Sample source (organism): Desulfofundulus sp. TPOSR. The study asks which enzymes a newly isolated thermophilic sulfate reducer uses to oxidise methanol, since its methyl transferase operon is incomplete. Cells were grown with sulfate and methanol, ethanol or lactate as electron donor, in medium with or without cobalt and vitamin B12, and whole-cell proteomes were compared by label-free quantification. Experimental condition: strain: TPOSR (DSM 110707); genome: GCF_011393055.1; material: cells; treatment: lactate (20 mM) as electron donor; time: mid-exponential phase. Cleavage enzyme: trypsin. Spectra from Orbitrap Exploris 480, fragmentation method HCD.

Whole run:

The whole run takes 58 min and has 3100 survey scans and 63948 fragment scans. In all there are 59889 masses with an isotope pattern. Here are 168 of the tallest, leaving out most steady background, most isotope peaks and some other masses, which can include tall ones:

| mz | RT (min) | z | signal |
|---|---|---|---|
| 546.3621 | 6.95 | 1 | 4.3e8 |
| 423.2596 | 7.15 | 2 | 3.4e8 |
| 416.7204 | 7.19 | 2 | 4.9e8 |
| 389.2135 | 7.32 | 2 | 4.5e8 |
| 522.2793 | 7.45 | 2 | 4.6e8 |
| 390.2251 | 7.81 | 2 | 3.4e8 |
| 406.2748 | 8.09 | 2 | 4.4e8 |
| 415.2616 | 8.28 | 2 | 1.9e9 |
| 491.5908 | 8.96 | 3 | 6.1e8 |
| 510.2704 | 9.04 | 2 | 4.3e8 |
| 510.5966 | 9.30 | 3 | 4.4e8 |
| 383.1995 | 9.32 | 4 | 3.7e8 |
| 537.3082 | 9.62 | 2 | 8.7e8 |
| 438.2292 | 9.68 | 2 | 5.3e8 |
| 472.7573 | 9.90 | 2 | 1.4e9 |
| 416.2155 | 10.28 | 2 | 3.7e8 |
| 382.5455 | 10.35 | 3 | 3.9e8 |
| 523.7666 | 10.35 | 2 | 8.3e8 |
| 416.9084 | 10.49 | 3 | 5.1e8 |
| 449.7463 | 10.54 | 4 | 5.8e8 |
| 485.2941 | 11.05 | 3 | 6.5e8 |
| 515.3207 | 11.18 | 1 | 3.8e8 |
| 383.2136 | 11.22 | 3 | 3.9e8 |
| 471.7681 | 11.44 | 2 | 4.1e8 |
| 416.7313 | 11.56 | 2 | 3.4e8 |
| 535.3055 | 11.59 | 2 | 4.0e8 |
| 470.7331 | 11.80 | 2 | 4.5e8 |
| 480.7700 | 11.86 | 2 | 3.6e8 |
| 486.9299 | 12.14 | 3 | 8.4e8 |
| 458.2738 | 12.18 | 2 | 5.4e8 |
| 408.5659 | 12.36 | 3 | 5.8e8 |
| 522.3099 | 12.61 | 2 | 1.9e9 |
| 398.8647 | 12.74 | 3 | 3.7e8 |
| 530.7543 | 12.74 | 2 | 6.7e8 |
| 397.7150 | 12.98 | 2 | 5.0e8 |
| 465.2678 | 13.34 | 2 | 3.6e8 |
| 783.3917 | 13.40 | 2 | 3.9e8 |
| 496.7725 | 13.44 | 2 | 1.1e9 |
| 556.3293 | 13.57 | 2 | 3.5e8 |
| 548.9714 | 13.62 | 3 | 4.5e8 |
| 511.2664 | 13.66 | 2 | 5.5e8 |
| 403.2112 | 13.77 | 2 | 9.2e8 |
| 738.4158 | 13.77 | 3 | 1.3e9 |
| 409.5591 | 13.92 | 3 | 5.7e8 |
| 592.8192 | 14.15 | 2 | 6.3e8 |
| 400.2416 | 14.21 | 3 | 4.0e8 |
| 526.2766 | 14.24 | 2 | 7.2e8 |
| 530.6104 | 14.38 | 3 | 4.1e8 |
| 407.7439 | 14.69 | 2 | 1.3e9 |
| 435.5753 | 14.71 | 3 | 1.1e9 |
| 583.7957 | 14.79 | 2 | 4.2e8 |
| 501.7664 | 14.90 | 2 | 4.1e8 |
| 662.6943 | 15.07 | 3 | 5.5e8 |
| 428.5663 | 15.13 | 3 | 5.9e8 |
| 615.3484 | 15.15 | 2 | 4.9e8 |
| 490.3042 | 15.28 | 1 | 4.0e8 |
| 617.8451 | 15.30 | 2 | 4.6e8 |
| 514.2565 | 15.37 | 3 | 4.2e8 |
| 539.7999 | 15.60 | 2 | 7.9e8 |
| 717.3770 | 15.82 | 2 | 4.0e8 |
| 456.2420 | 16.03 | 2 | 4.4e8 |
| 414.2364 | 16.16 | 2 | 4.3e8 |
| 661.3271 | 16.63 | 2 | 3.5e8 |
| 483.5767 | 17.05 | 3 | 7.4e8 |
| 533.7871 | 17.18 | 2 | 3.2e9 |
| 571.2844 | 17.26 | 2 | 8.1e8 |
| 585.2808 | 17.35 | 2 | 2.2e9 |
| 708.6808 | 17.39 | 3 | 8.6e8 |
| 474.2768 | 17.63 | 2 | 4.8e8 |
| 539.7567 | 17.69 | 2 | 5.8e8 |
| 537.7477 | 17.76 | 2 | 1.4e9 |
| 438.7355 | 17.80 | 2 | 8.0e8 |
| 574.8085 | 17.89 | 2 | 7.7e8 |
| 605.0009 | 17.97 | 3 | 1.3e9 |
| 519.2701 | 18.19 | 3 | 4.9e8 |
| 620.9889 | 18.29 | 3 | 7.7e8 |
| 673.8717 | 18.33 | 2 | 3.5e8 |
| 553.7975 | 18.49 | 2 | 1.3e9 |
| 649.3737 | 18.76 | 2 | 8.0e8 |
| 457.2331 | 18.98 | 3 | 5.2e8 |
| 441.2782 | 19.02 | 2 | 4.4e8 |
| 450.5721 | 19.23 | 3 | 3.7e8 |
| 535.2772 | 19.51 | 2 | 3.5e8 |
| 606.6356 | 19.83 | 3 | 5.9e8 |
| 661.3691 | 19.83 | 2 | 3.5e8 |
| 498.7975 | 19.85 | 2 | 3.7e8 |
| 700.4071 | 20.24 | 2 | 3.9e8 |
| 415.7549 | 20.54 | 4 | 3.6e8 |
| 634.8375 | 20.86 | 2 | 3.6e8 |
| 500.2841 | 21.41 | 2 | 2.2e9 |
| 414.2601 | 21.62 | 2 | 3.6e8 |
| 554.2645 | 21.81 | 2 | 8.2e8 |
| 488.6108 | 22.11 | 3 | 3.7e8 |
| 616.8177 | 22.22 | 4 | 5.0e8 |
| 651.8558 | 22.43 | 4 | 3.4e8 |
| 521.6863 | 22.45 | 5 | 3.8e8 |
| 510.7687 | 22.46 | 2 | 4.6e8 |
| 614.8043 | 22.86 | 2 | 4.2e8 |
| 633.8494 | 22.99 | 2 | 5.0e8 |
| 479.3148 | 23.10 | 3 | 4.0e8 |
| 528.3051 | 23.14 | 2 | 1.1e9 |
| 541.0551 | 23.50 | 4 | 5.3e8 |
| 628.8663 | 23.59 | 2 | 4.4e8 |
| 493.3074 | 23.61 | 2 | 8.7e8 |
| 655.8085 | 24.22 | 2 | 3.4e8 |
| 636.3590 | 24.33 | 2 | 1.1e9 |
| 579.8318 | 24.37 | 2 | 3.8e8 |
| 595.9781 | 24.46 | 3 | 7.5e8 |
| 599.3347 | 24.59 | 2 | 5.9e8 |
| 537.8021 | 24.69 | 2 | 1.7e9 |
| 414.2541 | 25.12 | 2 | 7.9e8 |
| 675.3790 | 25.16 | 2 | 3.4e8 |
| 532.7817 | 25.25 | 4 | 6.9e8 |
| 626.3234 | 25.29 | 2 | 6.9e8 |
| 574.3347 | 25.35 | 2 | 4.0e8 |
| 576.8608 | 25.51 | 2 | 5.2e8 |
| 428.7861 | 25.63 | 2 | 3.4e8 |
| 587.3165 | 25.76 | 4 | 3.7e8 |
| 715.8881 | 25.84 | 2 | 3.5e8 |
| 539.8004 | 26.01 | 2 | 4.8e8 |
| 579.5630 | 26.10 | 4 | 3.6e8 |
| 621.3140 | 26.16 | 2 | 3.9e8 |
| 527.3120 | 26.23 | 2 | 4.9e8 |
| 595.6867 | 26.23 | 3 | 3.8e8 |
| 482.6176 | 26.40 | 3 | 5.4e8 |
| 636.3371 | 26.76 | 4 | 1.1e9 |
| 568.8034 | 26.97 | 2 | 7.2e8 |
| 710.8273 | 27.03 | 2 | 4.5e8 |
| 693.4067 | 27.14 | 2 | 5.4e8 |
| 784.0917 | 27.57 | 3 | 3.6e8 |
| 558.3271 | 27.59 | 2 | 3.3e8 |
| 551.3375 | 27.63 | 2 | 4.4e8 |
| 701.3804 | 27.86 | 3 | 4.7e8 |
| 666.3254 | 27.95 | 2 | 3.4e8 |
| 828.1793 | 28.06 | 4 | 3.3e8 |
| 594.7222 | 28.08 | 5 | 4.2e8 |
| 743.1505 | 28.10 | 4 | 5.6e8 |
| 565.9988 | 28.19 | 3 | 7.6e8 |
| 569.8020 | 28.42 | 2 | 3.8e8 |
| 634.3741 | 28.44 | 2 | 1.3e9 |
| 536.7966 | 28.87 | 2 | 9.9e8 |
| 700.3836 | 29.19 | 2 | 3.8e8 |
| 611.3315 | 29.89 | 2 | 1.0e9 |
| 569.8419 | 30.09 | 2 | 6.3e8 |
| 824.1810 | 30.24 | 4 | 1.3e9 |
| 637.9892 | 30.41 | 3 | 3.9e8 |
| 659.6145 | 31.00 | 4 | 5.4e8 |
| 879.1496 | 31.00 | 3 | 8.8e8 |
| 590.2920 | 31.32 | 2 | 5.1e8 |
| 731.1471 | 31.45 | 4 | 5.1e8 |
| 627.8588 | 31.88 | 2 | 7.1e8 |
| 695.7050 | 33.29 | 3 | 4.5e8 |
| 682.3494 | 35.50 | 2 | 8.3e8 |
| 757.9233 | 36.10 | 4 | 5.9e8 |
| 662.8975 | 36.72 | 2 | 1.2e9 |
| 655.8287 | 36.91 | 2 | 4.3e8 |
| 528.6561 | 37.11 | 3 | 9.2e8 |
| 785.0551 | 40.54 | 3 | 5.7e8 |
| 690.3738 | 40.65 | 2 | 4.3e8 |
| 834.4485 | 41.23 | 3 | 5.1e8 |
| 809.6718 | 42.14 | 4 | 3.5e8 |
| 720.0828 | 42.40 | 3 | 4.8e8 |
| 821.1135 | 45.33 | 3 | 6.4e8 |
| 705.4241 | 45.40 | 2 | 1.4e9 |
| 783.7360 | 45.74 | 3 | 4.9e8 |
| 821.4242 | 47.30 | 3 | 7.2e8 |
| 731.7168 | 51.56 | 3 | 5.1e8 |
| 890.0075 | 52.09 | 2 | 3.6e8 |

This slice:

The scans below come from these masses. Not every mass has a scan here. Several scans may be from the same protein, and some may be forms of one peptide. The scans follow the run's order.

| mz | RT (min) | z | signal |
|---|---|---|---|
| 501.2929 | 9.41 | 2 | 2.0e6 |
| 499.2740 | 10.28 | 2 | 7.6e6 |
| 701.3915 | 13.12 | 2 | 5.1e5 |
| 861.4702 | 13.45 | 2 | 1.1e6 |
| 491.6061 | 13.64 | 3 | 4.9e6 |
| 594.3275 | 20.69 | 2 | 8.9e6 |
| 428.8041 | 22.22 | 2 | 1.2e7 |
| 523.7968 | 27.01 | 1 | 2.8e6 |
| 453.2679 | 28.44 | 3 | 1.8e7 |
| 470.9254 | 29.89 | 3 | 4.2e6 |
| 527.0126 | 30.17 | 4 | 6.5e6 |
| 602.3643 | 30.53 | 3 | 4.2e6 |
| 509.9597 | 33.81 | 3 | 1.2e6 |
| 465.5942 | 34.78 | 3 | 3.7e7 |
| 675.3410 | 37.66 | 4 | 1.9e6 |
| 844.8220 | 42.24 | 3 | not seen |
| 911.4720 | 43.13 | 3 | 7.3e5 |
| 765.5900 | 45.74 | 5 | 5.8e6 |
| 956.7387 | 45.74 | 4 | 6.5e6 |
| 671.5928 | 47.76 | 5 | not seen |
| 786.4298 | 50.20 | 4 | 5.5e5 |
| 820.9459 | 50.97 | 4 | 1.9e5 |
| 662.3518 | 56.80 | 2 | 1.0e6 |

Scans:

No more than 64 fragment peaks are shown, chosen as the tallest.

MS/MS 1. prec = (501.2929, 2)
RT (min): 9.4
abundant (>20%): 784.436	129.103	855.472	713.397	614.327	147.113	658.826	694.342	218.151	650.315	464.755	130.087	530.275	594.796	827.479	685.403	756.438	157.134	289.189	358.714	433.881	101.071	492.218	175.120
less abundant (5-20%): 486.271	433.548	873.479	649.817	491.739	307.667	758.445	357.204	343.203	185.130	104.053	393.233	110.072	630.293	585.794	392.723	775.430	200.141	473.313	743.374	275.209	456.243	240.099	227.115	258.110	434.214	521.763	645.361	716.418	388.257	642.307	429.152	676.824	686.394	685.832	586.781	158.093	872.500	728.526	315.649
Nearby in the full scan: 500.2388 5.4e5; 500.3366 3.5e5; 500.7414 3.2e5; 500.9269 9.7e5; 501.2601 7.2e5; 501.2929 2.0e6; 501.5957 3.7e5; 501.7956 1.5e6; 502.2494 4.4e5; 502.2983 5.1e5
Shortlist:
  SRLEQVAAK (almost certain, 99%)
From: Predicted amino acid dehydrogenase (SAMN02745219_02727, A0A1M6JXE3, Desulfofundulus thermosubterraneus)
Assigned peaks:
y1 147.113
y2 218.151
y3 289.189
y4 388.257
y6 645.361
y7 758.445
b4 486.271
b5 614.327
b5^2+ 307.667
b6 713.397
b6^2+ 357.204
b7 784.436
b7^2+ 392.723
b8 855.472
y1-H2O 129.103
y1-NH3 130.087
y2-H2O 200.141
b2-NH3 227.115
a6 685.403
a7 756.438
a8 827.479
int. EQ-H2O 240.099
int. EQ 258.110
immonium Q 101.071

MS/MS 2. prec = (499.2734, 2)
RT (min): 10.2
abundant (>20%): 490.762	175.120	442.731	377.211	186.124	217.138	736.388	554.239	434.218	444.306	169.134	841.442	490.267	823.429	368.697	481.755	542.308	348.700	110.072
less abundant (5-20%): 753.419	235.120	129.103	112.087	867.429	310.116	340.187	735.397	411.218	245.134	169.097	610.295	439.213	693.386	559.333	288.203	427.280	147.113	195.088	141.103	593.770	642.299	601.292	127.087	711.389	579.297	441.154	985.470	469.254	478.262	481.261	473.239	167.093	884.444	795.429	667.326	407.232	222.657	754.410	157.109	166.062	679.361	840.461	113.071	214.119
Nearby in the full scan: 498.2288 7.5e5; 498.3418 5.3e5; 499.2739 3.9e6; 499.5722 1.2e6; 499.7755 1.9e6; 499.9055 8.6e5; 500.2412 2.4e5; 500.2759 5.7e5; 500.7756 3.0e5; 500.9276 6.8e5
Shortlist:
  LMGHDLRR (almost certain, 99%)
From: Predicted amino acid dehydrogenase (SAMN02745219_02727, A0A1M6JXE3, Desulfofundulus thermosubterraneus)
Assigned peaks:
y1 175.120
y3 444.306
y4 559.333
y5^2+ 348.700
y6 753.419
y6^2+ 377.211
y7^2+ 442.731
b2 245.134
b4 439.213
b5 554.239
b6 667.326
b7 823.429
y1-H2O 157.109
y3-NH3 427.280
y4-NH3 542.308
y5-NH3 679.361
y5-NH3^2+ 340.187
y6-H2O 735.397
y6-NH3 736.388
y6-NH3^2+ 368.697
y7-NH3 867.429
y7-NH3^2+ 434.218
a2 217.138
a4 411.218
a7 795.429
prec-H2O^2+ 490.267
prec-NH3^2+ 490.762
int. GH-CO 167.093
int. GH 195.088
int. GHD 310.116
int. MGHD 441.154
immonium H 110.072
immonium R-NH3 112.087

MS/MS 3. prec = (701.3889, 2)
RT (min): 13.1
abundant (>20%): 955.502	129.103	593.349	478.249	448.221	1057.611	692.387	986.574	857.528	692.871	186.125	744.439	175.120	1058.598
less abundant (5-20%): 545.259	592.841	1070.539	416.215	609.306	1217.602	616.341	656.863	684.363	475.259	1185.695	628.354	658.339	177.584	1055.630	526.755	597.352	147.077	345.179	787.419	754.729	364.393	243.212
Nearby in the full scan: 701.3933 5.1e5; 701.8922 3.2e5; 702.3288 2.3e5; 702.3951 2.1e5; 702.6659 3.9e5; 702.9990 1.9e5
Shortlist:
  TDKAEILRKEAGA (almost certain, 99%)
From: S-adenosylmethionine synthase (metK, A0A1M6I210, Desulfofundulus thermosubterraneus)
Assigned peaks:
y2 147.077
y5 475.259
y7 744.439
y8 857.528
y9 986.574
y10 1057.611
y11 1185.695
y11^2+ 593.349
b3 345.179
b4 416.215
b5 545.259
b6 658.339
b9 1055.630
b10^2+ 592.841
b11^2+ 628.354
b12^2+ 656.863
prec-H2O^2+ 692.387
prec-NH3^2+ 692.871

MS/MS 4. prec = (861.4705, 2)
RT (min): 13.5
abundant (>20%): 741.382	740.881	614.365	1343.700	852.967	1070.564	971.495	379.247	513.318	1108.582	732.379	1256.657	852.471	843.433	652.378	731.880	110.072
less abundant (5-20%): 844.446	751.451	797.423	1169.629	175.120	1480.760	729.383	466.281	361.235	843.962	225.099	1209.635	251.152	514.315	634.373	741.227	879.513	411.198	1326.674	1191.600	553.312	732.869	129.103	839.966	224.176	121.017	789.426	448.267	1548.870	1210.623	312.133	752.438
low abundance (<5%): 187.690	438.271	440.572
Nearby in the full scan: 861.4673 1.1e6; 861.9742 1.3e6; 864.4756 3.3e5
Shortlist:
  KLHSSVVQNDTPQIR (almost certain, 99%)
From: Large ribosomal subunit protein uL30 (rpmD, A0A1M6G9H4, Desulfofundulus thermosubterraneus)
Assigned peaks:
y1 175.120
y4 513.318
y5 614.365
y6 729.383
y7 843.433
y8 971.495
y9 1070.564
y10 1169.629
y11 1256.657
y12 1343.700
y13 1480.760
y13^2+ 740.881
y14^2+ 797.423
b3 379.247
b4 466.281
b5 553.312
b6 652.378
b7 751.451
b8 879.513
b10 1108.582
b11 1209.635
y12-NH3 1326.674
y13-H2O^2+ 731.880
b2-H2O 224.176
b3-H2O 361.235
b4-H2O 448.267
b6-H2O 634.373
prec-H2O^2+ 852.471
prec-NH3^2+ 852.967
int. HS 225.099
int. LH 251.152
int. HSS 312.133
int. HSSV 411.198
immonium H 110.072
y13-H2O^2+ iso1 732.379
y13^2+ iso1 741.382

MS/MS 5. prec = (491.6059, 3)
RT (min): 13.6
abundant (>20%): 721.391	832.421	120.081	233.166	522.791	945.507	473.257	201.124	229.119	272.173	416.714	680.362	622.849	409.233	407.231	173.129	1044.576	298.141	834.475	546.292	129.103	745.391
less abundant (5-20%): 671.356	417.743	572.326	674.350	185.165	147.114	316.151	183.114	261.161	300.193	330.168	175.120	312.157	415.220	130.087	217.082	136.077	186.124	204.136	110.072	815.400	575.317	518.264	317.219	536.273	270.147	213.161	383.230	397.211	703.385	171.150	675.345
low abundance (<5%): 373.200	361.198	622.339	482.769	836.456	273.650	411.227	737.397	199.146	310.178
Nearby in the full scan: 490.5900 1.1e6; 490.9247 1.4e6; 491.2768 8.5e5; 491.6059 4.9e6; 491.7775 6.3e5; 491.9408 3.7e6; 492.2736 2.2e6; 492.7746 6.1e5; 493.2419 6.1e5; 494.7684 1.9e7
Shortlist:
  IDTVVISAQHHPR (almost certain, 99%)
From: S-adenosylmethionine synthase (metK, A0A1M6I210, Desulfofundulus thermosubterraneus)
Assigned peaks:
y1 175.120
y2 272.173
y3 409.233
y4 546.292
y4^2+ 273.650
y5 674.350
y6 745.391
y6^2+ 373.200
y7 832.421
y7^2+ 416.714
y8 945.507
y8^2+ 473.257
y9 1044.576
y9^2+ 522.791
y10^2+ 572.326
y11^2+ 622.849
y12^2+ 680.362
b2 229.119
b3 330.168
y7-NH3 815.400
y12-H2O^2+ 671.356
b3-H2O 312.157
b4-H2O 411.227
a2 201.124
int. VV-CO 171.150
int. VI-CO 185.165
int. VV 199.146
int. VI 213.161
int. DT 217.082
int. DTV-H2O 298.141
int. TVV 300.193
int. DTV 316.151
int. DTVV 415.220
immonium H 110.072
Likely also present: FLGKEPYK, charge 2, m/z 491.28; its peaks: y1 147.114, b2 261.161, y2 310.178, y3 407.231, y4 536.273, b5 575.317, y6 721.391, y7 834.475

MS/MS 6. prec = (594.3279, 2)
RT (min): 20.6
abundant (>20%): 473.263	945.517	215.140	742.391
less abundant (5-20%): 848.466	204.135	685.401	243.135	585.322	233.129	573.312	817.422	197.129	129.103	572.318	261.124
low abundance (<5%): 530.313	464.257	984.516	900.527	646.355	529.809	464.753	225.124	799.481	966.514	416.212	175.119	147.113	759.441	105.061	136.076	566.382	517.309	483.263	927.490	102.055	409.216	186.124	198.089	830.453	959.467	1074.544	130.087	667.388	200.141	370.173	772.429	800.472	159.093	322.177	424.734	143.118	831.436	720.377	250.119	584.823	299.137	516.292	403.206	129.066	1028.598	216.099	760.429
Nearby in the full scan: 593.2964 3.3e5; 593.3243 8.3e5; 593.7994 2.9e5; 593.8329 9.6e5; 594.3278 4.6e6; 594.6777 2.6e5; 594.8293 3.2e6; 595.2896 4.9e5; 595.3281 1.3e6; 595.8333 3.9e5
Shortlist:
  EIPYLRPDGK (about even, 50%)
  ELPYLRPDGK (about even, 50%)
From: S-adenosylmethionine synthase (metK, A0A1M6I210, Desulfofundulus thermosubterraneus)
Assigned peaks (best match):
y1 147.113
y2 204.135
y4 416.212
y5 572.318
y6 685.401
y7 848.466
y7^2+ 424.734
y8 945.517
y8^2+ 473.263
y9^2+ 529.809
b2 243.135
b6 772.429
b8 984.516
y1-H2O 129.103
y1-NH3 130.087
y2-H2O 186.124
y6-H2O 667.388
y7-H2O 830.453
y7-NH3 831.436
y8-H2O^2+ 464.257
y8-NH3^2+ 464.753
b2-H2O 225.124
b3-H2O 322.177
b8-H2O 966.514
a1 102.055
a2 215.140
prec-H2O^2+ 585.322
int. PY-CO 233.129
int. PY 261.124
int. PYLR 530.313
int. PYLRPD 742.391
immonium Y 136.076
Likely also present: ASGATIIGINNR, charge 2, m/z 593.83; its peaks: y1 175.119, b3 216.099, y3 403.206, y4 516.292, y5 573.312, y7 799.481, y8 900.527

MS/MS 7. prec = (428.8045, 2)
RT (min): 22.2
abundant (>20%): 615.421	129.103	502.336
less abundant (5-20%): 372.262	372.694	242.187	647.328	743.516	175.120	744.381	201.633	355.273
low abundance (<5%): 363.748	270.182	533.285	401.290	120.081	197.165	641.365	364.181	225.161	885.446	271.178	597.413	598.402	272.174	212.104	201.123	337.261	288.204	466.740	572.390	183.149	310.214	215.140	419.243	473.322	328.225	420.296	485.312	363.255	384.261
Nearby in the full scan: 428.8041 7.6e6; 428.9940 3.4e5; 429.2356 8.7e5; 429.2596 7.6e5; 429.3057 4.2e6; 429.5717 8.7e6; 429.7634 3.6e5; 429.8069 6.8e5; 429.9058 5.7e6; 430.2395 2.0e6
Shortlist:
  LKITLIR (almost certain, 99%)
From: Large ribosomal subunit protein uL30 (rpmD, A0A1M6G9H4, Desulfofundulus thermosubterraneus)
Assigned peaks:
y1 175.120
y2 288.204
y3 401.290
y4 502.336
y5 615.421
y6 743.516
y6^2+ 372.262
b2 242.187
b3 355.273
y2-NH3 271.178
y3-NH3 384.261
y4-NH3 485.312
y5-H2O 597.413
y6-H2O^2+ 363.255
y6-NH3^2+ 363.748
b2-NH3 225.161
b3-H2O 337.261
int. IT 215.140
int. ITL-H2O 310.214
int. ITL 328.225

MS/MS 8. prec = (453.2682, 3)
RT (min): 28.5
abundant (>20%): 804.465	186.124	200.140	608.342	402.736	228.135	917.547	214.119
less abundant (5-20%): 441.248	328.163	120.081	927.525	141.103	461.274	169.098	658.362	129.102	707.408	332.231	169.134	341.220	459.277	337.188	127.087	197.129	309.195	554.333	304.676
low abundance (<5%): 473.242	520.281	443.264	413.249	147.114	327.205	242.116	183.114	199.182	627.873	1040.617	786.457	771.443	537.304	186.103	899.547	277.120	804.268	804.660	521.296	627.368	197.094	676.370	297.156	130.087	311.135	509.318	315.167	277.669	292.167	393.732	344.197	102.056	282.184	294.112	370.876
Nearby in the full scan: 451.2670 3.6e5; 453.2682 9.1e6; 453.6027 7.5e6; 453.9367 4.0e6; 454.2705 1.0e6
Shortlist:
  NVNILPVFEGKK (almost certain, 99%)
From: CBS domain-containing protein (SAMN02745219_00863, A0A1M6D8U4, Desulfofundulus thermosubterraneus)
Assigned peaks:
y1 147.114
y3 332.231
y4 461.274
y5 608.342
y5^2+ 304.676
y6 707.408
y7 804.465
y7^2+ 402.736
y8 917.547
y8^2+ 459.277
b2 214.119
b3 328.163
b4 441.248
b5 554.333
y1-H2O 129.102
y1-NH3 130.087
y4-H2O 443.264
y7-H2O 786.457
y7-H2O^2+ 393.732
y8-H2O 899.547
b2-NH3 197.094
b3-NH3 311.135
b5-NH3 537.304
a2 186.124
a4 413.249
int. PV-CO 169.134
int. PV 197.129
int. NI-CO 200.140
int. NI 228.135
int. FE 277.120
int. EGK-H2O 297.156
int. EGK 315.167
int. VNI 327.205
int. NIL 341.220
int. PVF 344.197
int. PVFE 473.242
int. PVFEGK 658.362
immonium E 102.056
immonium F 120.081

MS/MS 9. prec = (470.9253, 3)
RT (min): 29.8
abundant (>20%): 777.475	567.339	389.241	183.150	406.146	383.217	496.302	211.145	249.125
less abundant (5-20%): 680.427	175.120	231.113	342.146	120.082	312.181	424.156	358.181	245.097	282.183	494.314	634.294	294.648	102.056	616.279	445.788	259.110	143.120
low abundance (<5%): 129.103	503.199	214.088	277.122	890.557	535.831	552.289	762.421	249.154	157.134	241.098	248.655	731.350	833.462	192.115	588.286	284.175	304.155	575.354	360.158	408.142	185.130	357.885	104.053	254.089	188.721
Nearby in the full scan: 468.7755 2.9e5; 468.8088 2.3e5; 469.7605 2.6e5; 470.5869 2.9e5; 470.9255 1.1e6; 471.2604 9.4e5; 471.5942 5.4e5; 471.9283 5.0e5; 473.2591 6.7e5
Shortlist:
  EFM(ox)PLPIALAHR (almost certain, 99%)
From: S-adenosylmethionine synthase (metK, A0A1M6I210, Desulfofundulus thermosubterraneus)
Assigned peaks:
y1 175.120
y2 312.181
y3 383.217
y3^2+ 192.115
y4 496.302
y4^2+ 248.655
y5 567.339
y5^2+ 284.175
y6 680.427
y7 777.475
y7^2+ 389.241
y8 890.557
y8^2+ 445.788
y9^2+ 494.314
b2 277.122
b3 424.156
b5 634.294
b6 731.350
b2-H2O 259.110
b3-CH4SO 360.158
b3-H2O 406.146
b4-H2O 503.199
b5-H2O 616.279
a1 102.056
a2 249.125
int. IA-CO 157.134
int. PL-CO 183.150
int. IA 185.130
int. PL 211.145
int. M(ox)P 245.097
int. PIA 282.183
int. M(ox)PL 358.181
immonium M 104.053
immonium F 120.082

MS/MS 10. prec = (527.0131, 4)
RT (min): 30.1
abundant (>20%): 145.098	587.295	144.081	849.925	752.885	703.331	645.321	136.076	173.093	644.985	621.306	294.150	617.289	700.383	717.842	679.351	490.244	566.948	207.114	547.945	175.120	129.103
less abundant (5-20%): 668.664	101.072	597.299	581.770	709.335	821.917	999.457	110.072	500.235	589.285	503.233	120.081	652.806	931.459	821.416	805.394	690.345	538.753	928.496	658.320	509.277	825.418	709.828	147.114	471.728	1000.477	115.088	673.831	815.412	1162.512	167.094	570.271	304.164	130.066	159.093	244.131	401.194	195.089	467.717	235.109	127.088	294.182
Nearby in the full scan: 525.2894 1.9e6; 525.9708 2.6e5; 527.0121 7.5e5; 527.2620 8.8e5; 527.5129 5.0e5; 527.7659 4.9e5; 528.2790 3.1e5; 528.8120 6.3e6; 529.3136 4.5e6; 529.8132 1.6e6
Shortlist:
  TAAYGHFGRTDIDLPWER (almost certain, 99%)
From: S-adenosylmethionine synthase (metK, A0A1M6I210, Desulfofundulus thermosubterraneus)
Assigned peaks:
y1 175.120
y2 304.164
y3 490.244
y4 587.295
y4^2+ 294.150
y5 700.383
y6 815.412
y7 928.496
y11^2+ 679.351
y12^2+ 752.885
y13^2+ 821.416
y13^3+ 547.945
y14^2+ 849.925
y14^3+ 566.948
y15^2+ 931.459
y15^3+ 621.306
y16^3+ 644.985
y17^3+ 668.664
b2 173.093
b3 244.131
b13^2+ 703.331
y4-NH3 570.271
a2 145.098
int. GH-CO 167.094
int. GH 195.089
int. AY-CO 207.114
int. AY 235.109
immonium H 110.072
immonium F 120.081
immonium Y 136.076
immonium W 159.093
y16^3+ iso1 645.321
y13^2+ iso1 821.917

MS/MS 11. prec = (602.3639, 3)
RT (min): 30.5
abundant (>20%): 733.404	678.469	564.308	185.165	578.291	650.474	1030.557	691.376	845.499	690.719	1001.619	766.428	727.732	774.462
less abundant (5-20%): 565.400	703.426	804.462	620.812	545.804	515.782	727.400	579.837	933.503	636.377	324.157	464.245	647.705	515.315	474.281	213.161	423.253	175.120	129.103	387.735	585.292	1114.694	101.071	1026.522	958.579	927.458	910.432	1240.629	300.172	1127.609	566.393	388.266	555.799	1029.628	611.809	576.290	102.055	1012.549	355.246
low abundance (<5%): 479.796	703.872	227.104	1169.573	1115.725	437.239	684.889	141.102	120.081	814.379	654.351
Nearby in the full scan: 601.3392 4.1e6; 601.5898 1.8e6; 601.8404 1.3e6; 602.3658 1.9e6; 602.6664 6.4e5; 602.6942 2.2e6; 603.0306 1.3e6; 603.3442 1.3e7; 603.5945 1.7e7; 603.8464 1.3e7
Shortlist:
  VVRPIIPPELLNSTTR (almost certain, 99%)
From: S-adenosylmethionine synthase (metK, A0A1M6I210, Desulfofundulus thermosubterraneus)
Assigned peaks:
y1 175.120
y4 464.245
y5 578.291
y6 691.376
y7 804.462
y8 933.503
y9 1030.557
y9^2+ 515.782
y10 1127.609
y10^2+ 564.308
b3 355.246
b6 678.469
b7^2+ 388.266
b9 1001.619
b10 1114.694
y9-H2O 1012.549
y10-NH3^2+ 555.799
a6 650.474
int. PPE 324.157
int. IPPE 437.239
int. PELLNS 654.351
immonium E 102.055

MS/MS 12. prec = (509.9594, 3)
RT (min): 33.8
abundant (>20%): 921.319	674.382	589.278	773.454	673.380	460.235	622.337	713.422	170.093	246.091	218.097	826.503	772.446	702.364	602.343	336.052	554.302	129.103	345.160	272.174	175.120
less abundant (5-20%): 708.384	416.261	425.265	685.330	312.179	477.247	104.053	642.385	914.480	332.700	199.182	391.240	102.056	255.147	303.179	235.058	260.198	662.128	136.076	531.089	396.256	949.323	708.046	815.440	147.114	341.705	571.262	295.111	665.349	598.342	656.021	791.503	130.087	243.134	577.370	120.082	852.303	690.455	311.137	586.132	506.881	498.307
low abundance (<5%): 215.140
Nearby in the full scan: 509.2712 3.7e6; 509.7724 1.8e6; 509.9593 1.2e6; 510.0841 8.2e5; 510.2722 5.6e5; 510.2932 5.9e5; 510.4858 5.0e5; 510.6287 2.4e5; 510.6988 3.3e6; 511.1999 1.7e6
Shortlist:
  KLIDTAALLEGMPR (almost certain, 99%)
From: DNA polymerase III subunit alpha (SAMN02745219_02804, A0A1M6K7D6, Desulfofundulus thermosubterraneus)
Assigned peaks:
y1 175.120
y2 272.174
y4 460.235
y5 589.278
y6 702.364
y7 815.440
b6 642.385
b7 713.422
b8 826.503
y2-NH3 255.147
y5-H2O 571.262
y6-NH3 685.330
immonium E 102.056
immonium M 104.053
Likely also present: NMVAWLAGR, charge 2, m/z 509.27; its peaks: b2 246.091, y3 303.179, b3 345.160, y4 416.261, y5 602.343, y6 673.380, y7 772.446

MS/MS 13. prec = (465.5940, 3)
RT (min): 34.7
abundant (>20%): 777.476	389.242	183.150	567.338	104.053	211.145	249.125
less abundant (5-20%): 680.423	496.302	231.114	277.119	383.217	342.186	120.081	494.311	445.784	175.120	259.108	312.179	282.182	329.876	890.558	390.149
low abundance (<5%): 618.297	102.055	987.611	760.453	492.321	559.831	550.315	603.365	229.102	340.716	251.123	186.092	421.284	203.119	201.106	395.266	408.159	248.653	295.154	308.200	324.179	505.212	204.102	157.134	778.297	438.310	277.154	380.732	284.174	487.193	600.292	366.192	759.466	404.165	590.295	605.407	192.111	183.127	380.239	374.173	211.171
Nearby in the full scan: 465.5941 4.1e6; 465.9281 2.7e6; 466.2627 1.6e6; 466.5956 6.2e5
Compared with scan 9, the neutral mass is about 15.99 Da lighter. Recurring here: scan 9's y5, y5^2+, y6, y7, y7^2+, y8, y8^2+ and y9^2+. Shifted by that mass: scan 9's b3 to 408.159, b5 to 618.297.
Shortlist:
  EFMPLPIALAHR (almost certain, 99%)
From: S-adenosylmethionine synthase (metK, A0A1M6I210, Desulfofundulus thermosubterraneus)
Assigned peaks:
y1 175.120
y2 312.179
y3 383.217
y3^2+ 192.111
y4 496.302
y4^2+ 248.653
y5 567.338
y5^2+ 284.174
y6 680.423
y6^2+ 340.716
y7 777.476
y7^2+ 389.242
y8 890.558
y8^2+ 445.784
y9 987.611
y9^2+ 494.311
y9^3+ 329.876
y10^2+ 559.831
b2 277.119
b3 408.159
b4 505.212
b5 618.297
y2-NH3 295.154
y3-NH3 366.192
y5-NH3 550.315
y7-NH3 760.453
y7-NH3^2+ 380.732
b2-H2O 259.108
b3-H2O 390.149
b5-H2O 600.292
a1 102.055
a2 249.125
int. PL-CO 183.150
int. MP-CO 201.106
int. PL 211.145
int. MP 229.102
int. PIA 282.182
int. PLP 308.200
int. MPL 342.186
int. LPIA 395.266
int. PLPI 421.284
int. PLPIA 492.321
int. PIALAH 603.365
int. PLPIAL 605.407
immonium M 104.053
immonium F 120.081

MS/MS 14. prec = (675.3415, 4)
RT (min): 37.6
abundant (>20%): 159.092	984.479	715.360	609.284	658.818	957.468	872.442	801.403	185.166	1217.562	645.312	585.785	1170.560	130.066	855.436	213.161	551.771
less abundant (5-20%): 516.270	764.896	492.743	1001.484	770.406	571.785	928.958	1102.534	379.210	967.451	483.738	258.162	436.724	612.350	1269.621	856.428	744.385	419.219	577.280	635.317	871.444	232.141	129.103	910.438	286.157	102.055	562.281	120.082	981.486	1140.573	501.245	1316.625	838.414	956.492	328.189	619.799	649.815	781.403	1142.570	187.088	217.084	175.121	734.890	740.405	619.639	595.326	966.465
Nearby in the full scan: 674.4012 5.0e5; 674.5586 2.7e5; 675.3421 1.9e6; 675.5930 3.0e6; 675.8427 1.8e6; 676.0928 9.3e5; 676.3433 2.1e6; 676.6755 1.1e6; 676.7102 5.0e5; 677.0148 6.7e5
Shortlist:
  QLRVDQDEWVLVDTEAGVEHFGR (almost certain, 99%)
From: CO dehydrogenase maturation factor (SAMN02745219_00750, A0A1M6CSX7, Desulfofundulus thermosubterraneus)
Assigned peaks:
y1 175.121
y2 232.141
y3 379.210
y4 516.270
y5 645.312
y6 744.385
y7 801.403
y8 872.442
y8^2+ 436.724
y9 1001.484
y9^2+ 501.245
y10 1102.534
y10^2+ 551.771
y11 1217.562
y11^2+ 609.284
y12 1316.625
y12^2+ 658.818
y13^2+ 715.360
y14^2+ 764.896
b5 612.350
b6 740.405
b7 855.436
b8 984.479
b8^2+ 492.743
b9 1170.560
b9^2+ 585.785
b10 1269.621
b10^2+ 635.317
y12-H2O^2+ 649.815
b5-NH3 595.326
b7-NH3 838.414
b7-H2O^2+ 419.219
b8-H2O 966.465
b8-NH3 967.451
b8-H2O^2+ 483.738
a9 1142.570
int. VL-CO 185.166
int. VL 213.161
int. DT 217.084
int. WV-CO 258.162
int. WV 286.157
int. LVD 328.189
immonium E 102.055
immonium F 120.082
immonium W 159.092

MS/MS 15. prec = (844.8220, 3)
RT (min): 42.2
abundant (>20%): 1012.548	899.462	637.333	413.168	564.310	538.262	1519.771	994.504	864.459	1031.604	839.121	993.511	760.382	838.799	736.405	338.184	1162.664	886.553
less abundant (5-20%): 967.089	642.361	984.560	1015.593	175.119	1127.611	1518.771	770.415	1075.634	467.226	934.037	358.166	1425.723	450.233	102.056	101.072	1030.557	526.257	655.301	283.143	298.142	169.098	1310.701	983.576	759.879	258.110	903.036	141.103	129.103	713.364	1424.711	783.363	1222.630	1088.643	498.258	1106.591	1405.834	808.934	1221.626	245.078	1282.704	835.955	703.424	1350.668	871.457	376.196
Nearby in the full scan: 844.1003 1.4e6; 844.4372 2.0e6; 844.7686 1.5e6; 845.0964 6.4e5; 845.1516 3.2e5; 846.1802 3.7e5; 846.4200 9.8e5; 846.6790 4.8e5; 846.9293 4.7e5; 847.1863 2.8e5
Relative to scan 11, the neutral mass is about 727.37 Da heavier. Shared peaks include that scan's y1, y9, y10 and y10^2+. Moved by the same mass: scan 11's b6 to 1405.834 (b12 here).
Shortlist:
  EDLIEKVVRPIIPPELLNSTTR (highly likely, 90%)
From: S-adenosylmethionine synthase (metK, A0A1M6I210, Desulfofundulus thermosubterraneus)
Assigned peaks:
y1 175.119
y9 1030.557
y10 1127.611
y10^2+ 564.310
y16^2+ 903.036
y17^2+ 967.089
y18^2+ 1031.604
b2 245.078
b3 358.166
b12 1405.834
b12^2+ 703.424
y9-H2O 1012.548
b10-NH3 1162.664
a1 102.056

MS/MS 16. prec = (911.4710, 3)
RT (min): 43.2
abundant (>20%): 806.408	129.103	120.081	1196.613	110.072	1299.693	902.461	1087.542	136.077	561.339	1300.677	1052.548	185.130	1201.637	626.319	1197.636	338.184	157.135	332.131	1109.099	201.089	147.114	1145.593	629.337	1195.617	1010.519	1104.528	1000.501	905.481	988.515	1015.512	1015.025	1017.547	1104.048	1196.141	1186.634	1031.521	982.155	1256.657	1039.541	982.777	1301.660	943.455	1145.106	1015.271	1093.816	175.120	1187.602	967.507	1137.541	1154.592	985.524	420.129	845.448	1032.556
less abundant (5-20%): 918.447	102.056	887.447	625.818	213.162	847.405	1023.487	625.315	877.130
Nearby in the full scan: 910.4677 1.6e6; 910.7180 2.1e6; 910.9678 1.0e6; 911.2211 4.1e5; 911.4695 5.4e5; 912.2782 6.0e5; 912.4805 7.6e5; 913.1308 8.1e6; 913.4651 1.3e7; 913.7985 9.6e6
Shortlist:
  AEMLALEKEALGLYISGHPLEEYR (highly likely, 90%)
From: DNA polymerase III subunit alpha (SAMN02745219_02804, A0A1M6K7D6, Desulfofundulus thermosubterraneus)
Assigned peaks:
y1 175.120
y2 338.184
y6 806.408
y7 943.455
y8 1000.501
y9 1087.542
y18^2+ 1052.548
y19^2+ 1109.099
b2 201.089
b3 332.131
b6 629.337
b9 1015.512
b12 1256.657
prec-H2O^3+ 905.481
immonium E 102.056
immonium H 110.072
immonium Y 136.077

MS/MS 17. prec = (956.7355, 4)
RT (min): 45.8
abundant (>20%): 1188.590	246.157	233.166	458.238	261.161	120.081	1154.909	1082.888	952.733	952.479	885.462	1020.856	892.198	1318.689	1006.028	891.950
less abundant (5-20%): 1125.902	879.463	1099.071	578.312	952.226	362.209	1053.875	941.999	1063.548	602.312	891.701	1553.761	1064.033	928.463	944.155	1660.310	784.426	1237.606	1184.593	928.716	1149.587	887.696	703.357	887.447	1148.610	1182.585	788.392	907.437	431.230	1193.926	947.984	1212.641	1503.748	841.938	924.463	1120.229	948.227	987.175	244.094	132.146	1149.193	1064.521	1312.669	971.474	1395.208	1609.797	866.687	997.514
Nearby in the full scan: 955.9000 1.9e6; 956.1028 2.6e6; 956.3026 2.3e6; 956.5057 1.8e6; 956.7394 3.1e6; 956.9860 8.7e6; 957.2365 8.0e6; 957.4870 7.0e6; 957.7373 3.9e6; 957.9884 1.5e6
Shortlist:
  LFTSESVTEGHPDKVADQISDAILDEIIARDPDAR (almost certain, 99%)
From: S-adenosylmethionine synthase (metK, A0A1M6I210, Desulfofundulus thermosubterraneus)
Assigned peaks:
y2 246.157
y4 458.238
y10^2+ 578.312
y14^2+ 784.426
y15^2+ 841.938
y16^2+ 885.462
y17^2+ 941.999
y18^2+ 1006.028
y19^2+ 1063.548
y20^2+ 1099.071
y21^2+ 1148.610
y22^2+ 1212.641
y24^2+ 1318.689
y24^3+ 879.463
y26^3+ 944.155
y27^3+ 987.175
y28^3+ 1020.856
y29^3+ 1053.875
y30^3+ 1082.888
y31^3+ 1125.902
y32^3+ 1154.909
y33^3+ 1188.590
y33^4+ 891.701
y34^3+ 1237.606
y34^4+ 928.463
b2 261.161
b3 362.209
b17^2+ 907.437
b18^2+ 971.474
y18-NH3^2+ 997.514
b4-H2O 431.230
b15-H2O 1609.797
b28-H2O^2+ 1503.748
a2 233.166
prec-H2O^4+ 952.226
prec-NH3^4+ 952.479
int. DQ 244.094
immonium F 120.081
y33^4+ iso1 891.950
y33^4+ iso2 892.198
y34^4+ iso1 928.716
prec-NH3^4+ iso1 952.733

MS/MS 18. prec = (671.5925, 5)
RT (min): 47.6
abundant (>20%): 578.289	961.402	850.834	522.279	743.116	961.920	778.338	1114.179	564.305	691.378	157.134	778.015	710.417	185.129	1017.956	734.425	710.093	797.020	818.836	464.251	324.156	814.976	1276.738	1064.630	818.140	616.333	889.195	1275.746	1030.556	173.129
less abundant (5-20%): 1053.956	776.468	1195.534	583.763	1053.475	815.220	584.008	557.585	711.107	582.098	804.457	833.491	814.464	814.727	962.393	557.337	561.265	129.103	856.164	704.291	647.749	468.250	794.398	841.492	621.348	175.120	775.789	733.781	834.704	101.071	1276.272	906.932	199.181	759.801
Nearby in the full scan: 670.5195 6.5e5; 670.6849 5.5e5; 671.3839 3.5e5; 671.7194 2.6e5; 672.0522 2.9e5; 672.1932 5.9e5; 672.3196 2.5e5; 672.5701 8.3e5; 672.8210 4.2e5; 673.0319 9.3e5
Against scan 15, the neutral mass is about 821.48 Da heavier. Shared peaks include scan 15's y1, y9 and y10^2+. Moved by the same mass, divided by the ion's charge: that scan's b12^2+ to 1114.179 (b19^2+ here).
Shortlist:
  VPLDQIREDLIEKVVRPIIPPELLNSTTR (highly likely, 90%)
From: S-adenosylmethionine synthase (metK, A0A1M6I210, Desulfofundulus thermosubterraneus)
Assigned peaks:
y1 175.120
y4 464.251
y5 578.289
y6 691.378
y7 804.457
y9 1030.556
y10^2+ 564.305
b19^2+ 1114.179
b19^3+ 743.116
b22^2+ 1275.746
b22^3+ 850.834
y5-NH3 561.265
int. PPE 324.156
immonium Q 101.071

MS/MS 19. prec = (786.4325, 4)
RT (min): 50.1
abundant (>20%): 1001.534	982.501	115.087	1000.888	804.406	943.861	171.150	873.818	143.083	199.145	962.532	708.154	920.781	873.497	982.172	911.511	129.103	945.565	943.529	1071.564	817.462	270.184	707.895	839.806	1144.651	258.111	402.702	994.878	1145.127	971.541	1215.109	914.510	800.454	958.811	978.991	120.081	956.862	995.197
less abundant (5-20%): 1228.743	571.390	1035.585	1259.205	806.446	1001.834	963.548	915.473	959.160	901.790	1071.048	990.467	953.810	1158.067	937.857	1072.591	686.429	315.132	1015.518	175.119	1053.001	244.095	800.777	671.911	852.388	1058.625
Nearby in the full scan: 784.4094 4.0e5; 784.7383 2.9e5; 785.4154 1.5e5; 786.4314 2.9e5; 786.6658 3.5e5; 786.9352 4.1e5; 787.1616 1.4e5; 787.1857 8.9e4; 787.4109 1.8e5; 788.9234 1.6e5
Shortlist:
  AADGPLTTQFAKDQVEELGLLKMDLLGLR (almost certain, 99%)
From: DNA polymerase III subunit alpha (SAMN02745219_02804, A0A1M6K7D6, Desulfofundulus thermosubterraneus)
Assigned peaks:
y1 175.119
y5 571.390
y6 686.429
y7 817.462
y8 945.565
y9 1058.625
y11 1228.743
y14^2+ 800.454
y17^2+ 971.541
y18^2+ 1035.585
y20^2+ 1144.651
y22^2+ 1259.205
y22^3+ 839.806
y25^3+ 943.529
y26^3+ 962.532
y27^3+ 1000.888
b2 143.083
b3 258.111
b4 315.132
a2 115.087
int. ADG 244.095
immonium F 120.081
y25^3+ iso1 943.861

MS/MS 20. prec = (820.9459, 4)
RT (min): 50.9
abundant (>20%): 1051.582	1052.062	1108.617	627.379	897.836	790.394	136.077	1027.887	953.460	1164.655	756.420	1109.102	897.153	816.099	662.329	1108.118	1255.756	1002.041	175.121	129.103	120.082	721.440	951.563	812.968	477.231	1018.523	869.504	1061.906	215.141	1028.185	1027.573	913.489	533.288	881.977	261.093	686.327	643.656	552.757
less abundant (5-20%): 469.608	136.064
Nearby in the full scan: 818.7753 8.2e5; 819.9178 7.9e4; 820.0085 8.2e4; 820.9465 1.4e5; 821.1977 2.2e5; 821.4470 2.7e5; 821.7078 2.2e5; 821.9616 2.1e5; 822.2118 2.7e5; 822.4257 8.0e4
Shortlist:
  VTYLDPRLEPILRDTYGVILYQEQVMR (highly likely, 90%)
From: DNA polymerase III subunit alpha (SAMN02745219_02804, A0A1M6K7D6, Desulfofundulus thermosubterraneus)
Assigned peaks:
y1 175.121
y4 533.288
y5 662.329
y6 790.394
y7 953.460
y7^2+ 477.231
y22^3+ 897.153
y25^3+ 1027.573
b17^2+ 1002.041
b18^2+ 1051.582
b19^2+ 1108.118
b20^2+ 1164.655
immonium Y 136.077
b19^2+ iso1 1108.617

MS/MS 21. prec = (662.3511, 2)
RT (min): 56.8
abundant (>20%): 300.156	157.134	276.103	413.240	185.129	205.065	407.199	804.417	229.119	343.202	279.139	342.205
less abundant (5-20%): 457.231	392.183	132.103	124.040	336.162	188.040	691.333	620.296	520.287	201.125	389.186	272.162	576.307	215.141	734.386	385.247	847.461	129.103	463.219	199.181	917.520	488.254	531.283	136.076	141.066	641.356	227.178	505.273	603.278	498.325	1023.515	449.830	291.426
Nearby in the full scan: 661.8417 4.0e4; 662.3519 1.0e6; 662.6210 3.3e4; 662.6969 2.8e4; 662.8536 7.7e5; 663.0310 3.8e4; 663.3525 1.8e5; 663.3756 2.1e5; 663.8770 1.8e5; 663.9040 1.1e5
Shortlist:
  AIDLLDYIAGM(ox)L (almost certain, 99%)
From: CBS domain-containing protein (SAMN02745219_00863, A0A1M6D8U4, Desulfofundulus thermosubterraneus)
Assigned peaks:
y1 132.103
y2 279.139
y3 336.162
y4 407.199
y5 520.287
b2 185.129
b3 300.156
b4 413.240
b6 641.356
b7 804.417
b8 917.520
y2-CH4SO 215.141
y4-CH4SO 343.202
y4-H2O 389.186
y8-CH4SO 847.461
a2 157.134
a3 272.162
a4 385.247
int. LL-CO 199.181
int. ID-CO 201.125
int. GM(ox) 205.065
int. LL 227.178
int. ID 229.119
int. AGM(ox) 276.103
int. IDL 342.205
int. LDY 392.183
int. DLLD 457.231
int. DYIA 463.219
int. LLDY 505.273
immonium Y 136.076

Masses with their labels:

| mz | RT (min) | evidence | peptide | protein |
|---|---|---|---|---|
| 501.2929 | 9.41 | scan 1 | SRLEQVAAK | Predicted amino acid dehydrogenase (A0A1M6JXE3) |
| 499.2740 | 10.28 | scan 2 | LMGHDLRR | Predicted amino acid dehydrogenase (A0A1M6JXE3) |
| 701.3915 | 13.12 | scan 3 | TDKAEILRKEAGA | metK |
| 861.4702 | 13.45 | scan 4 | KLHSSVVQNDTPQIR | rpmD |
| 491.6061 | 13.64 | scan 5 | IDTVVISAQHHPR | metK |
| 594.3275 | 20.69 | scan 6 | EIPYLRPDGK (I or L uncertain) | metK |
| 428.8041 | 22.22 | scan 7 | LKITLIR | rpmD |
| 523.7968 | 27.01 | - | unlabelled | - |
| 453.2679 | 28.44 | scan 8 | NVNILPVFEGKK | CBS domain-containing protein (A0A1M6D8U4) |
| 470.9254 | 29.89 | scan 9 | EFM(ox)PLPIALAHR | metK |
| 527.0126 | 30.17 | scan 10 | TAAYGHFGRTDIDLPWER | metK |
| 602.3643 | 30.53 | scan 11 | VVRPIIPPELLNSTTR | metK |
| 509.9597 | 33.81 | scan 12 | KLIDTAALLEGMPR | DNA polymerase III subunit alpha (A0A1M6K7D6) |
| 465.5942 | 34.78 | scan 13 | EFMPLPIALAHR | metK |
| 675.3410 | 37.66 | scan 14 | QLRVDQDEWVLVDTEAGVEHFGR | CO dehydrogenase maturation factor (A0A1M6CSX7) |
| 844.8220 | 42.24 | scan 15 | EDLIEKVVRPIIPPELLNSTTR | metK |
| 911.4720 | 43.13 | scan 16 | AEMLALEKEALGLYISGHPLEEYR | DNA polymerase III subunit alpha (A0A1M6K7D6) |
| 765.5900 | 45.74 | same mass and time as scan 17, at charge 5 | LFTSESVTEGHPDKVADQISDAILDEIIARDPDAR | metK |
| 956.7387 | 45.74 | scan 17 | LFTSESVTEGHPDKVADQISDAILDEIIARDPDAR | metK |
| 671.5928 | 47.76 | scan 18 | VPLDQIREDLIEKVVRPIIPPELLNSTTR | metK |
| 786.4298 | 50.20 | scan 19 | AADGPLTTQFAKDQVEELGLLKMDLLGLR | DNA polymerase III subunit alpha (A0A1M6K7D6) |
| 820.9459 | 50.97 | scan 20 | VTYLDPRLEPILRDTYGVILYQEQVMR | DNA polymerase III subunit alpha (A0A1M6K7D6) |
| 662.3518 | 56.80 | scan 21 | AIDLLDYIAGM(ox)L | CBS domain-containing protein (A0A1M6D8U4) |

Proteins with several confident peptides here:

- Scans 1 and 2: 2 peptides of Predicted amino acid dehydrogenase (SAMN02745219_02727, A0A1M6JXE3, Desulfofundulus thermosubterraneus). These scans cover residues 142-149 and 184-192 of its 369 residues.
- Scans 3, 5, 6, 9, 10, 11, 13, 15, 17 and 18: 9 peptides of S-adenosylmethionine synthase (metK, A0A1M6I210, Desulfofundulus thermosubterraneus). These scans cover residues 5-39, 144-155, 168-177, 192-233 and 366-396 of its 396 residues.
- Scans 4 and 7: 2 peptides of Large ribosomal subunit protein uL30 (rpmD, A0A1M6G9H4, Desulfofundulus thermosubterraneus). These scans cover residues 4-10 and 30-44 of its 59 residues.
- Scans 8 and 21: 2 peptides of CBS domain-containing protein (SAMN02745219_00863, A0A1M6D8U4, Desulfofundulus thermosubterraneus). These scans cover residues 137-148 and 155-166 of its 166 residues.
- Scans 12, 16, 19 and 20: 4 peptides of DNA polymerase III subunit alpha (SAMN02745219_02804, A0A1M6K7D6, Desulfofundulus thermosubterraneus). These scans cover residues 487-500, 525-553, 650-676 and 928-951 of its 1132 residues.